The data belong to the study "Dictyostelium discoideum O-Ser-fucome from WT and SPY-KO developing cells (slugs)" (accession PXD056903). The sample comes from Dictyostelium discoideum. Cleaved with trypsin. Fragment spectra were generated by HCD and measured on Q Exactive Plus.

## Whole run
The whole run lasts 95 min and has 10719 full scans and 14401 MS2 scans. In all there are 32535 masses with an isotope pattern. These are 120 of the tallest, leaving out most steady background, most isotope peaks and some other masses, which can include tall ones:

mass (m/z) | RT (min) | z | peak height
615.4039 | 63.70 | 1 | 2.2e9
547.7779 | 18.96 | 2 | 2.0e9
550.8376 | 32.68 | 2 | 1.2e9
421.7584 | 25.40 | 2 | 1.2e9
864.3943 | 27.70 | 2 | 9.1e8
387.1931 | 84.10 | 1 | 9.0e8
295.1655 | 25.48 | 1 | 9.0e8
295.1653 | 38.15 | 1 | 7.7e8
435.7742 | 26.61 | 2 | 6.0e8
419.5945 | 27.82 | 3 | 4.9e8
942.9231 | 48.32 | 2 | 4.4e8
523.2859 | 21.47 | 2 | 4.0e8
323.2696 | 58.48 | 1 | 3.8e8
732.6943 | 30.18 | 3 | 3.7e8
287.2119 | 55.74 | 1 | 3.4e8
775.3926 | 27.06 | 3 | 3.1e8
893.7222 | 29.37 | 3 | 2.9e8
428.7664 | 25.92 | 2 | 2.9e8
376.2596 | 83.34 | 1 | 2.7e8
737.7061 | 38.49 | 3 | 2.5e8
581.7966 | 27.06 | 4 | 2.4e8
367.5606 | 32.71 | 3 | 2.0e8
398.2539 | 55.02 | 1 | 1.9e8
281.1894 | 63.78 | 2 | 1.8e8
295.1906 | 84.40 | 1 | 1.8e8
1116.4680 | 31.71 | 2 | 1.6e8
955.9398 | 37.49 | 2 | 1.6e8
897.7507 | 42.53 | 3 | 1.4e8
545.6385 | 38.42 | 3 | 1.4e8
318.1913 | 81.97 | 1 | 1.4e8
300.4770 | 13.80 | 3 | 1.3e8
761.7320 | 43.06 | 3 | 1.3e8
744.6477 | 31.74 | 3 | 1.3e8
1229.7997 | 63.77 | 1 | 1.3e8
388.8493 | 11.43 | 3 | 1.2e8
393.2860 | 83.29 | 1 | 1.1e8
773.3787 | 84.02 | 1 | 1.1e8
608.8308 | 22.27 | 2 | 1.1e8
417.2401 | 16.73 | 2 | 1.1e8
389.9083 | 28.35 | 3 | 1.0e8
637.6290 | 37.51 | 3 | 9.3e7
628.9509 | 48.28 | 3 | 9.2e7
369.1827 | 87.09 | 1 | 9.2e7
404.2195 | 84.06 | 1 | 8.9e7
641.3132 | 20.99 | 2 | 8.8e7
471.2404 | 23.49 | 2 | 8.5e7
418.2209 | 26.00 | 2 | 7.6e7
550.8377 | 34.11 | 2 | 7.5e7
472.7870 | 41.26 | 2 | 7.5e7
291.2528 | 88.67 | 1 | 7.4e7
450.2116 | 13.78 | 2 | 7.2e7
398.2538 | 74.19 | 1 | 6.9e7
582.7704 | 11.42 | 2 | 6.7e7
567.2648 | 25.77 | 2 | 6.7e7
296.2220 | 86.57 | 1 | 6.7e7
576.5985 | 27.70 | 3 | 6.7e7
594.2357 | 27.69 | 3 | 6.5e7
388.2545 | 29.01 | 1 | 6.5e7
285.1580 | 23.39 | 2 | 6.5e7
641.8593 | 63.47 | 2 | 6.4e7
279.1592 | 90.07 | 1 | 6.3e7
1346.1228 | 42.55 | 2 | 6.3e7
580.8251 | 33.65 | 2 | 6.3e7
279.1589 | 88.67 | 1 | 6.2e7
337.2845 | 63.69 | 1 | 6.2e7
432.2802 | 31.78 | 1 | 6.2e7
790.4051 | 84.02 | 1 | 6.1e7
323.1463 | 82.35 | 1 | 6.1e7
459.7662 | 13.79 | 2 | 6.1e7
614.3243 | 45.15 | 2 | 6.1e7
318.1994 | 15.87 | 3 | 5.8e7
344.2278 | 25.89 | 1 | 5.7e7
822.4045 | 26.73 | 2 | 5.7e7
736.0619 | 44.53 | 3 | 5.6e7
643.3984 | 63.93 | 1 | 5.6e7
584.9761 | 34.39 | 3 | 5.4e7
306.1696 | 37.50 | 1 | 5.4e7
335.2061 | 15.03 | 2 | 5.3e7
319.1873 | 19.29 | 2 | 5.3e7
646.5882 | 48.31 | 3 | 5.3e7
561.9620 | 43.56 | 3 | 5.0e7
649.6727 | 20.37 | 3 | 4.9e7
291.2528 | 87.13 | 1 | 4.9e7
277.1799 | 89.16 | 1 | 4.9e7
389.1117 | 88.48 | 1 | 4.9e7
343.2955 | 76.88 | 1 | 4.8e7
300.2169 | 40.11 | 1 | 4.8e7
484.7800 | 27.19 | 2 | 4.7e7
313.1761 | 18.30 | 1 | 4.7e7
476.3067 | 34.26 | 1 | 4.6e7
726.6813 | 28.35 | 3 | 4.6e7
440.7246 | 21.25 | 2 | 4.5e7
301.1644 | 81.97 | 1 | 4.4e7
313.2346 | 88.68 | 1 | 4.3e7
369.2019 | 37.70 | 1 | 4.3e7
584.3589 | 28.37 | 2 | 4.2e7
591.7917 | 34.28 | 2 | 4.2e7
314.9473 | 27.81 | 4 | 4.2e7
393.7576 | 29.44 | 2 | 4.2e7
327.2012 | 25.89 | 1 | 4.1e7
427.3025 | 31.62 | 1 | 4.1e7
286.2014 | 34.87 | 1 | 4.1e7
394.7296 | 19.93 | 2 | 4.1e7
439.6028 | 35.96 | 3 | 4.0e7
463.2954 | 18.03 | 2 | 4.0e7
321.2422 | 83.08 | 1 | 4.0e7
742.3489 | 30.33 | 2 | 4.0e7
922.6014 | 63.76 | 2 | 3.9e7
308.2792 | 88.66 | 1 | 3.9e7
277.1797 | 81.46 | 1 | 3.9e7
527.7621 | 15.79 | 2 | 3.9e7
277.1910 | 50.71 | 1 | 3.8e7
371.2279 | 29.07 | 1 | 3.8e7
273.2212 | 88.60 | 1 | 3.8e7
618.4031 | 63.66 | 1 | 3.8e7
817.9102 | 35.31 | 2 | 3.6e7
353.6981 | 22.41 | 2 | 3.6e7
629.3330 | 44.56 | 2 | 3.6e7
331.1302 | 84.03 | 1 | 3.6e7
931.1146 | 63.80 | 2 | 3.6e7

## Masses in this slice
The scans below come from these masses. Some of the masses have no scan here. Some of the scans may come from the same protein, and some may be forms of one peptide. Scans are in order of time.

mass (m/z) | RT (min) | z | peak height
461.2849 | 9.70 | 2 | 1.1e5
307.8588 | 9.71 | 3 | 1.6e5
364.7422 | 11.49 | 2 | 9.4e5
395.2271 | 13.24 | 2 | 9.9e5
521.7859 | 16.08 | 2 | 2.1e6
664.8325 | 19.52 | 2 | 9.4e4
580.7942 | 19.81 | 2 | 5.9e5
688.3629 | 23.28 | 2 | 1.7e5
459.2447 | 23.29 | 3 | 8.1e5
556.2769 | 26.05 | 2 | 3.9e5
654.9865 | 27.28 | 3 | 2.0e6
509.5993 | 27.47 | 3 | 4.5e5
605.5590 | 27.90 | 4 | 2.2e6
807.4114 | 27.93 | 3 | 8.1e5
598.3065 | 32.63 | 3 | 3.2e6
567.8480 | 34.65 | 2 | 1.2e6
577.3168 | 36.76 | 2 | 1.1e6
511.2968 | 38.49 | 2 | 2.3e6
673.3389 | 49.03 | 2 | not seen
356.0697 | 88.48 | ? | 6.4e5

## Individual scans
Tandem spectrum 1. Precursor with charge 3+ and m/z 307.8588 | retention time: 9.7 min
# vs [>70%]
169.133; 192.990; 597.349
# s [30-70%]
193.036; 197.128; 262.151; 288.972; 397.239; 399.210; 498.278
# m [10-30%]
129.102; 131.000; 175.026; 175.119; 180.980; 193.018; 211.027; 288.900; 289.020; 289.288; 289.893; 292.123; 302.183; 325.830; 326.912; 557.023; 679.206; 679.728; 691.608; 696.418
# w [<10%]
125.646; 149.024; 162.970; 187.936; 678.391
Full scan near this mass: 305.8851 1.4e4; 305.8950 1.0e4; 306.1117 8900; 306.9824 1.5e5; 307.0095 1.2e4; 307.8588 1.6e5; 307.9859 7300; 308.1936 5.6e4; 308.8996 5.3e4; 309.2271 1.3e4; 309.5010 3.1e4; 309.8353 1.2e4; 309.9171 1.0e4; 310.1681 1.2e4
Peptide call: KPVVVHSR, very strong, 99%
Fragment matches:
y5: 597.349
y7++: 397.239
y4: 498.278
y3: 399.210
y2: 262.151
precursor-NH3+++: 302.183
y6: 696.418
y1: 175.119

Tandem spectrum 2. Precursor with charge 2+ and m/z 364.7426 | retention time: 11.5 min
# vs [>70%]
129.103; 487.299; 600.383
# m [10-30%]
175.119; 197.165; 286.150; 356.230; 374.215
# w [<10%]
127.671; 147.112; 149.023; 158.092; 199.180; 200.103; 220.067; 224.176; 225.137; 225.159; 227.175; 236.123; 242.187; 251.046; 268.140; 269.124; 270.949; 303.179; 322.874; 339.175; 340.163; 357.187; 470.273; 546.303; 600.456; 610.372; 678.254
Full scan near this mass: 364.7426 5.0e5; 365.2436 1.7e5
Peptide call: unknown

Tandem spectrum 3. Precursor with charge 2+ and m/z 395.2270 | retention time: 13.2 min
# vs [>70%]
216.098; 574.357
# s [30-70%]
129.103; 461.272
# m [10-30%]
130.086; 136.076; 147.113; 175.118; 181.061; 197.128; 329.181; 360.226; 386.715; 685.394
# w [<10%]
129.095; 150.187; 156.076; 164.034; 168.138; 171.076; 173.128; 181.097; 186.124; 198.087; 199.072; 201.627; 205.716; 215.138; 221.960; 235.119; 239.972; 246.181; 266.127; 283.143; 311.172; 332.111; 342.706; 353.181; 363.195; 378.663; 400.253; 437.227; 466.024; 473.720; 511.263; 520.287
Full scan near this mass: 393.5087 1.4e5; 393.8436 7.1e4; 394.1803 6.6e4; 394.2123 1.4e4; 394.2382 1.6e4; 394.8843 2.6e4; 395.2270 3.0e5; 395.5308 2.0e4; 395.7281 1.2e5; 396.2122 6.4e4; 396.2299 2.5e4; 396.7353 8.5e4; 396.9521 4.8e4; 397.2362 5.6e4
Peptide call: SQITNVK, very strong, 98%
Fragment matches:
y5: 574.357
b2: 216.098
y4: 461.272
y1-H2O: 129.103
y1: 147.113
b3: 329.181
y6-NH3: 685.394
y1-NH3: 130.086
precursor-NH3++: 386.715
int IT-H2O: 197.128
y3: 360.226
b3-H2O: 311.172
y2: 246.181
b2-NH3: 199.072
b2-H2O: 198.087
int IT: 215.138
y6-H2O++: 342.706

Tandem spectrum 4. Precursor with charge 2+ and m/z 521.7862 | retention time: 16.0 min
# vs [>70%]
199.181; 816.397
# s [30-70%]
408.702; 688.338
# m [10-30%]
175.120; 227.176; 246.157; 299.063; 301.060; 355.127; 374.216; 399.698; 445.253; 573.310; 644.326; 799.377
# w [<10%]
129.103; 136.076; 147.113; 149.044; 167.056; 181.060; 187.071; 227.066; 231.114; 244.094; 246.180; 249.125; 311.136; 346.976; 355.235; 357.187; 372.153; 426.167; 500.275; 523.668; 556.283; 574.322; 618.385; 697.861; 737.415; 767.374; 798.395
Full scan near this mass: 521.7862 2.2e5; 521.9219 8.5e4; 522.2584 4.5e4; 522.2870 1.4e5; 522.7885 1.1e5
Peptide call: LIQDQAQAR, very strong, 99%
Fragment matches:
y7: 816.397
a2: 199.181
y6: 688.338
y7++: 408.702
y5: 573.310
b2: 227.176
y4: 445.253
y7-H2O++: 399.698
y1: 175.120
y2: 246.157
y7-NH3: 799.377
y3: 374.216
b3: 355.235
int QD: 244.094
y5-NH3: 556.283
y3-NH3: 357.187
y7-H2O: 798.395
int QDQ: 372.153

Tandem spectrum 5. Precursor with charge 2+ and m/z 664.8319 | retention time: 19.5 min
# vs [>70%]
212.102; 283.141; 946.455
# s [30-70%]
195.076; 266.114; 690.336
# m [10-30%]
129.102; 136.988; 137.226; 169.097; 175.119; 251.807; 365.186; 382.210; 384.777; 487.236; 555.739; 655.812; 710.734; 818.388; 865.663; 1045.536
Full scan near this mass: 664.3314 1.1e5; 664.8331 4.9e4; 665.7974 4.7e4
Peptide call: NPAVQQGAMNAAR at M+1, very strong, 99%
Fragment matches:
b2: 212.102
y9: 946.455
b3: 283.141
y7: 690.336
b2-NH3: 195.076
b3-NH3: 266.114
y8: 818.388
b4: 382.210
y1: 175.119
int PA: 169.097
b4-NH3: 365.186
precursor-NH3++: 655.812

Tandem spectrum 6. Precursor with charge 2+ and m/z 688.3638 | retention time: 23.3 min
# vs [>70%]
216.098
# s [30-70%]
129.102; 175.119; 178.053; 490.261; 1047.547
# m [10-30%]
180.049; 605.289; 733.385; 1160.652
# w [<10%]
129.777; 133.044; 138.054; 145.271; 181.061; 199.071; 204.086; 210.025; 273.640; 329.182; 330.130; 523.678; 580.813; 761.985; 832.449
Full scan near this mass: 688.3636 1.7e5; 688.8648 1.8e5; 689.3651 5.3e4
Relative to scan 3, the neutral mass is about 586.27 Da heavier. The peaks in common include scan 3's b2 and b3. Moved by the same mass: that scan's y1 to 733.385 (y6 here), y2 to 832.449 (y7 here), y4 to 1047.547 (y9 here).
Peptide call: SQITNVKDSLDR, very strong, 99%
Fragment matches:
b2: 216.098
y1: 175.119
y4: 490.261
y9: 1047.547
y6: 733.385
y5: 605.289
y7: 832.449
b3: 329.182
y10++: 580.813
b2-NH3: 199.071

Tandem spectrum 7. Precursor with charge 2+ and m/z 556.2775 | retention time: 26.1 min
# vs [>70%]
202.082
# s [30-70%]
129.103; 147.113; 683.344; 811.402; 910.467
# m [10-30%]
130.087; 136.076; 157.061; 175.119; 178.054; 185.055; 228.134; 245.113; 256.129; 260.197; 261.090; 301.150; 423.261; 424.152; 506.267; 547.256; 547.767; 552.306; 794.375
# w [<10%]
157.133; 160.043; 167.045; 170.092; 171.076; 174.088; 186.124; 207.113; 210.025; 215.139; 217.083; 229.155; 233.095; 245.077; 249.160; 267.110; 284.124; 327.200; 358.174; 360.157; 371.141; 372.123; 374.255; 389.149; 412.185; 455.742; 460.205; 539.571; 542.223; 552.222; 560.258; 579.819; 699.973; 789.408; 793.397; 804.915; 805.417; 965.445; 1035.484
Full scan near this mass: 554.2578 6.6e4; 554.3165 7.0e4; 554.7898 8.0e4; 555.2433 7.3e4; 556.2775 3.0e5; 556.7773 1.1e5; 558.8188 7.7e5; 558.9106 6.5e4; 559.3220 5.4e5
Peptide call: SNVQMEYIK, very strong, 99%
Fragment matches:
b2: 202.082
y6: 811.402
y5: 683.344
y7: 910.467
y1: 147.113
y1-H2O: 129.103
imm Y: 136.076
b3: 301.150
y1-NH3: 130.087
b2-NH3: 185.055
int ME: 261.090
int VQ: 228.134
y6-NH3: 794.375
y4: 552.306
y3: 423.261
precursor-NH3++: 547.767
y2: 260.197
int MEY: 424.152
a2: 174.088
y7++: 455.742
b4-NH3: 412.185
int QME-H2O: 371.141
b3-NH3: 284.124
b8: 965.445
int ME-CO: 233.095
y6-H2O: 793.397
int QME: 389.149
b5: 560.258

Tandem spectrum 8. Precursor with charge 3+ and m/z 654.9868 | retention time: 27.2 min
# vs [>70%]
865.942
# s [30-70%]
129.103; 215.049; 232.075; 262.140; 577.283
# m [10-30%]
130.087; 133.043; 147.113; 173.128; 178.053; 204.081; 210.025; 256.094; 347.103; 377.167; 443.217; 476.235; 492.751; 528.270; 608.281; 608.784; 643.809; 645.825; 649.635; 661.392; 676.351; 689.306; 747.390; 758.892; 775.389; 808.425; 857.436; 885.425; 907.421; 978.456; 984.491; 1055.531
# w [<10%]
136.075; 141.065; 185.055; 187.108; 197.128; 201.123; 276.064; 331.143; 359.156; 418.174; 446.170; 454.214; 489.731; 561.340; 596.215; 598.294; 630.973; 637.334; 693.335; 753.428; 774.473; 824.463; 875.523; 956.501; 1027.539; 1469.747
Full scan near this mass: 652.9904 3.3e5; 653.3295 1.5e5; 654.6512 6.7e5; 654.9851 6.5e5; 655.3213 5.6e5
Peptide call: AC(+57.02)DVSRPVVAC(+57.02)AVTVDDK at M+1, very strong, 99%
Fragment matches:
y16++: 865.942
b2: 232.075
y2: 262.140
y5: 577.283
y1-H2O: 129.103
b3: 347.103
y15++: 808.425
y14++: 758.892
y7: 747.390
y3: 377.167
a2: 204.081
y1: 147.113
y6: 676.351
imm C(cam): 133.043
y8: 907.421
b9: 984.491
b9++: 492.751
y9: 978.456
b10: 1055.531
b10++: 528.270
b8: 885.425
y1-NH3: 130.087
y4: 476.235
b12++: 643.809
b6: 689.306
b8++: 443.217
b11++ isotope: 608.784
b11++: 608.281
y16-NH3++: 857.436
int VT-CO: 173.128
int VT: 201.123
y17+++: 630.973
b13++: 693.335
int VAC(+57.02): 331.143
int C(+57.02)D: 276.064
y8++: 454.214
a9: 956.501
b4: 446.170
a4: 418.174
y9++: 489.731
int VS: 187.108
y3-H2O: 359.156
a10: 1027.539
int PV: 197.128

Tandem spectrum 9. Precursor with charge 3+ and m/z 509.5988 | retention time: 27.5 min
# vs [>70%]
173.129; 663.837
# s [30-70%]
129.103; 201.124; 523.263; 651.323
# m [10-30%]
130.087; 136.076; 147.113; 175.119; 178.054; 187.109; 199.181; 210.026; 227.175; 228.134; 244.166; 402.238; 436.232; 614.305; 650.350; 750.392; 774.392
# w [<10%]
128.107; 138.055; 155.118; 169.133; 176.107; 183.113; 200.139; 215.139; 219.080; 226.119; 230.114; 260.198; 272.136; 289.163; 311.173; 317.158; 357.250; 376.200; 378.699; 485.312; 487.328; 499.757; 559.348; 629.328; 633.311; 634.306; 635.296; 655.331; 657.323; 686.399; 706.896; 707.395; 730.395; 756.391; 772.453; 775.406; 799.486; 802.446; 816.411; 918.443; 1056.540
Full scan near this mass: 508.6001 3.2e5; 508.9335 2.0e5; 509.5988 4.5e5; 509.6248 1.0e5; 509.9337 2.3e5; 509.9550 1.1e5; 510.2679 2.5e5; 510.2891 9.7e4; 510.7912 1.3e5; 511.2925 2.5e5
Peptide call: TVVTQMHNMPQIK, very strong, 99%
Fragment matches:
a2: 173.129
y11++: 663.837
b2: 201.124
y1-H2O: 129.103
y1: 147.113
y10++: 614.305
y1-NH3: 130.087
y4: 485.312
b2-H2O: 183.113
b11++: 634.306
y8++: 499.757
y2: 260.198
y11-NH3++: 655.331
y6: 730.395
Apparently also in the isolation window: VTQGTTSVVQSFNR [z=3] - y1 175.119, y2 289.163, y3 436.232, y4 523.263, y5 651.323, y6 750.392

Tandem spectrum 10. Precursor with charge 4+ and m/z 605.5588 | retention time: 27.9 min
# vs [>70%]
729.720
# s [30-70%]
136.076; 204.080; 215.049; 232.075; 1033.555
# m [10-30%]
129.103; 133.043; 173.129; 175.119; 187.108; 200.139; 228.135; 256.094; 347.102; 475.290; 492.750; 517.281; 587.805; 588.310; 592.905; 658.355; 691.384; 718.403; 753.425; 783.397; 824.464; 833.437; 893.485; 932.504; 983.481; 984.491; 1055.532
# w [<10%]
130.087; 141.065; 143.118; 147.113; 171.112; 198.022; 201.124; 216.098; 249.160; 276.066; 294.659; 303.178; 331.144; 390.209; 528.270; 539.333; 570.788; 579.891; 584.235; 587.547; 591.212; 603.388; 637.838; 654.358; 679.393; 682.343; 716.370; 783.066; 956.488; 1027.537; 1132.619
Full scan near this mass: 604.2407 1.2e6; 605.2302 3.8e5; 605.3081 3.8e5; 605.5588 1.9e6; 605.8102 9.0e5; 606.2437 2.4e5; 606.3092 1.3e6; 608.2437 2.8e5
Peptide call: AC(+57.02)DVSRPVVAC(+57.02)AVTVDDKSQLK at M+1, very strong, 99%
Fragment matches:
y20+++: 729.720
b2: 232.075
a2: 204.080
y9: 1033.555
y7: 833.437
y1-H2O: 129.103
imm C(cam): 133.043
b9: 984.491
y18+++: 658.355
b3: 347.102
y8: 932.504
b10: 1055.532
y19+++: 691.384
int VT-CO: 173.129
y4: 475.290
y9++: 517.281
y6: 718.403
b9++: 492.750
y21+++ isotope: 783.397
int VS: 187.108
y1: 147.113
y5: 603.388
y21++++: 587.547
y1-NH3: 130.087
int C(+57.02)D: 276.066
a10: 1027.537
y12++: 682.343
b10++: 528.270
int VT: 201.124
int VA-CO: 143.118
y10: 1132.619
int SQ: 216.098
int VAC(+57.02): 331.144
y21+++: 783.066
int VA: 171.112

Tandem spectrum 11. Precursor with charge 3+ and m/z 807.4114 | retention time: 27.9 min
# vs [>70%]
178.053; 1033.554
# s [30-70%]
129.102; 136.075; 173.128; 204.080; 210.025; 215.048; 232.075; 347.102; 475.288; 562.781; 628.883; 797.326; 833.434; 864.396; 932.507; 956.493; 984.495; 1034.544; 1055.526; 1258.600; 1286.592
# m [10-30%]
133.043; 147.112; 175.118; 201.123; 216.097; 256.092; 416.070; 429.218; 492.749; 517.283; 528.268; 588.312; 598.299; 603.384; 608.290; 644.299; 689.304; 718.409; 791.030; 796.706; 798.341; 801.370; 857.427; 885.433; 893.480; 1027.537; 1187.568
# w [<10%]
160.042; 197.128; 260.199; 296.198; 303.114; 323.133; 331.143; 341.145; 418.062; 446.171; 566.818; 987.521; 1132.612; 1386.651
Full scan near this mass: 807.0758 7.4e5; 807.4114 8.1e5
Peptide call: AC(+57.02)DVSRPVVAC(+57.02)AVTVDDKSQLK at M+2, very strong, 99%
Fragment matches:
y9: 1033.554
b10: 1055.526
b2: 232.075
y7: 833.434
y1-H2O: 129.102
b9: 984.495
b3: 347.102
int VT-CO: 173.128
b12: 1286.592
y8: 932.507
a12: 1258.600
a2: 204.080
a9: 956.493
y4: 475.288
b6: 689.304
y6: 718.409
y1: 147.112
imm C(cam): 133.043
b10++: 528.268
b9++: 492.749
y5: 603.384
b8: 885.433
y9++: 517.283
int SQ: 216.097
a10: 1027.537
a8: 857.427
int PVVAC(+57.02)A: 598.299
b11++: 608.290
int VT: 201.123
int VAC(+57.02): 331.143
y10: 1132.612
int AC(+57.02)A: 303.114
int PV: 197.128
y2: 260.199
y10++: 566.818
int PVV: 296.198
b4: 446.171

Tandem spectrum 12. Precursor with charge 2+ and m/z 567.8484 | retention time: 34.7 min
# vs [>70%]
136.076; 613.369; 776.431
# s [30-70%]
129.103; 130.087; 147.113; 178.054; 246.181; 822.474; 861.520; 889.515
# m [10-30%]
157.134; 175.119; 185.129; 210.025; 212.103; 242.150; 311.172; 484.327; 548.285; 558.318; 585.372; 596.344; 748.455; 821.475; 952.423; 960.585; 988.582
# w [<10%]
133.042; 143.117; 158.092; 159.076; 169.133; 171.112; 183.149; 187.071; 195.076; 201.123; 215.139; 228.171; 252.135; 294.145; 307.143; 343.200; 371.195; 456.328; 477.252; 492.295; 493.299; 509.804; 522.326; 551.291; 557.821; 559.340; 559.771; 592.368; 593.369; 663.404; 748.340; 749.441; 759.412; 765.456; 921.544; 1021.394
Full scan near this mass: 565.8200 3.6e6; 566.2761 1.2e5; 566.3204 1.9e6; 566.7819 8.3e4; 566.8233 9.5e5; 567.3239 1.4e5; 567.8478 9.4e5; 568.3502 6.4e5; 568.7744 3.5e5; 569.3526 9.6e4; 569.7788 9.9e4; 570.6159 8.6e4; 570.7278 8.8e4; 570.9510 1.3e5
Peptide call: RTLIEYIVK, strong, 85%
Fragment matches:
b5: 613.369
b6: 776.431
imm Y: 136.076
y1: 147.113
b7: 889.515
y1-NH3: 130.087
y1-H2O: 129.103
a7: 861.520
y2: 246.181
b8: 988.582
y8-H2O: 960.585
b5-NH3: 596.344
a5: 585.372
b4: 484.327
b6-NH3: 759.412
int TL: 215.139
y4: 522.326
y2-H2O: 228.171
a4: 456.328
precursor-NH3++: 559.340

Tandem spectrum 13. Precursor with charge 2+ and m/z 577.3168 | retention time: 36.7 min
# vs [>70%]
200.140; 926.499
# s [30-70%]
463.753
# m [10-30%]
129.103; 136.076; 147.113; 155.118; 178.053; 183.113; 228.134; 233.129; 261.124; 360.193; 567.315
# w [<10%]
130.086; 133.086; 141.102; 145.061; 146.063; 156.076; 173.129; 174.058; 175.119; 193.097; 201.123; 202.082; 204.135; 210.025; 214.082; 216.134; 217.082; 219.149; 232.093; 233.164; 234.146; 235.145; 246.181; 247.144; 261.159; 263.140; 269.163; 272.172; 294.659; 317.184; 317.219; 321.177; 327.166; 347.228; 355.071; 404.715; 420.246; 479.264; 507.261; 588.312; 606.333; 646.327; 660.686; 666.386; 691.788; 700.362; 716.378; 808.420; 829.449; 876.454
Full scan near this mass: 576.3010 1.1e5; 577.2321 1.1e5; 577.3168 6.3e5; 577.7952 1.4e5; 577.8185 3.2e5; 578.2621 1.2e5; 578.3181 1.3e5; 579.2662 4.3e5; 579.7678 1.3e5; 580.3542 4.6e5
Peptide call: NIPYVFVSSK, very strong, 99%
Fragment matches:
a2: 200.140
y8: 926.499
y8++: 463.753
b2: 228.134
int PY: 261.124
int PY-CO: 233.129
imm Y: 136.076
int PYV: 360.193
y1-H2O: 129.103
y5: 567.315
y1: 147.113
y3: 321.177
y6: 666.386
int VF: 247.144
y7: 829.449
int PYVF: 507.261
y1-NH3: 130.086
y4: 420.246
int VF-CO: 219.149
int PYVFV: 606.333
y2: 234.146
int YV: 263.140
int YV-CO: 235.145
b6-H2O: 716.378
y2-H2O: 216.134

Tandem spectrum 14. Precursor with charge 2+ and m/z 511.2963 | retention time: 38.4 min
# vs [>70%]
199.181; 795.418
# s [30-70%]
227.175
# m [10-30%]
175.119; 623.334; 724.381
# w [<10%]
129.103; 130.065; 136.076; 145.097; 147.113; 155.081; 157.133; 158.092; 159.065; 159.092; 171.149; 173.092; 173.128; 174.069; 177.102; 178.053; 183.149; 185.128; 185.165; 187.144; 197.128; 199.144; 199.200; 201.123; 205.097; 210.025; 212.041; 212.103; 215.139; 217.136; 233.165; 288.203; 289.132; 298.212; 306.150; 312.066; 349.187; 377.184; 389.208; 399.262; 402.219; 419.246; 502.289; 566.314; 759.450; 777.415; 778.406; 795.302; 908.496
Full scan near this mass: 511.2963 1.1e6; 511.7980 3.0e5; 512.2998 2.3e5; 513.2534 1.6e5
Peptide call: LIATGFIMR, very strong, 99%
Fragment matches:
y7: 795.418
a2: 199.181
b2: 227.175
y6: 724.381
y5: 623.334
y1: 175.119
precursor-H2O++: 502.289
b3: 298.212
y8: 908.496
y2-NH3: 289.132
y7-H2O: 777.415
y3: 419.246
int IA: 185.128
y4: 566.314
y7-H2O++: 389.208
int ATGF: 377.184
int IA-CO: 157.133
y1-NH3: 158.092
int AT: 173.092
b4: 399.262
int GF-CO: 177.102
int AT-CO: 145.097
int AT-H2O: 155.081
int GF: 205.097
y3-NH3: 402.219

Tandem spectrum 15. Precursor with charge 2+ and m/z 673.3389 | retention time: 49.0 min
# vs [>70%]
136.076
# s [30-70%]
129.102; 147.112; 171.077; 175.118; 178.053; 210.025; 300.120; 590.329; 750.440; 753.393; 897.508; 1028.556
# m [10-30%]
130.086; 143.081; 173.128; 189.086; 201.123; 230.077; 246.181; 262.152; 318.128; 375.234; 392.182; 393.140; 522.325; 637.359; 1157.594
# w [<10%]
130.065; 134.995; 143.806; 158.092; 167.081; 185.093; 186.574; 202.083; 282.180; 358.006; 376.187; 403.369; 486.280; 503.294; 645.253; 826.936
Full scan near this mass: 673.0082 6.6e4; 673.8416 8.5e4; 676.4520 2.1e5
Peptide call: STEMFLDYLVK, very strong, 99%
Fragment matches:
imm Y: 136.076
b2-H2O: 171.077
y1: 147.112
b3-H2O: 300.120
y7: 897.508
y1-H2O: 129.102
y6: 750.440
y8: 1028.556
b2: 189.086
b3: 318.128
y2: 246.181
y1-NH3: 130.086
y5: 637.359
int LDY: 392.182
y4: 522.325
y9: 1157.594
int FLD: 376.187

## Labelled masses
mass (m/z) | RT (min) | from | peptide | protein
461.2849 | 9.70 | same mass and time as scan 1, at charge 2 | KPVVVHSR | rpl19
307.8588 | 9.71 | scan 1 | KPVVVHSR | rpl19
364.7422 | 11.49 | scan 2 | unassigned | -
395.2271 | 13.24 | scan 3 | SQITNVK | DDB_G0282243
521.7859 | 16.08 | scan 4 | LIQDQAQAR | rpl19
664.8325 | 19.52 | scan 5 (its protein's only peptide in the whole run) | NPAVQQGAMNAAR at M+1 | BAR domain-containing protein (Q54KM5) (rests on one peptide)
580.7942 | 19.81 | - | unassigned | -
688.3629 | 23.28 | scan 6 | SQITNVKDSLDR | DDB_G0282243
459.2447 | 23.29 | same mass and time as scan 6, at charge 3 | SQITNVKDSLDR | DDB_G0282243
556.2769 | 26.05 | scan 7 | SNVQMEYIK | nxnA
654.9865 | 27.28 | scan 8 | AC(+57.02)DVSRPVVAC(+57.02)AVTVDDK at M+1 | DDB_G0282243
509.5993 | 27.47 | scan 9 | TVVTQMHNMPQIK | nxnA
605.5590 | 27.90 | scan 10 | AC(+57.02)DVSRPVVAC(+57.02)AVTVDDKSQLK at M+1 | DDB_G0282243
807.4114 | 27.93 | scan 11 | AC(+57.02)DVSRPVVAC(+57.02)AVTVDDKSQLK at M+2 | DDB_G0282243
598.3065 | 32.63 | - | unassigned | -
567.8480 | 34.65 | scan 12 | RTLIEYIVK | rpl19
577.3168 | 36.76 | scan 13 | NIPYVFVSSK | DDB_G0282243
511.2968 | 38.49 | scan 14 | LIATGFIMR | rpl19
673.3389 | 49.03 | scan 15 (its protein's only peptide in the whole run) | STEMFLDYLVK | Transcription factor CBF/NF-Y/archaeal histone domain-containing protein (Q7KWN0) (rests on one peptide)
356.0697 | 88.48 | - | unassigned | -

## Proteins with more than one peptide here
- Scans 1, 4, 12 and 14: 4 peptides of Large ribosomal subunit protein eL19 (rpl19, P14329). These scans cover residues 44-60, 136-144 and 154-162 of its 186 residues.
- Scans 3, 6, 8, 10, 11 and 13: 5 peptides of NHP2-like protein 1 homolog (DDB_G0282243, Q54ST0). These scans cover residues 77-86 and 92-125 of its 129 residues.
- Scans 7 and 9: 2 peptides of Annexin A7 (nxnA, P24639). These scans cover residues 264-272 and 418-430 of its 462 residues.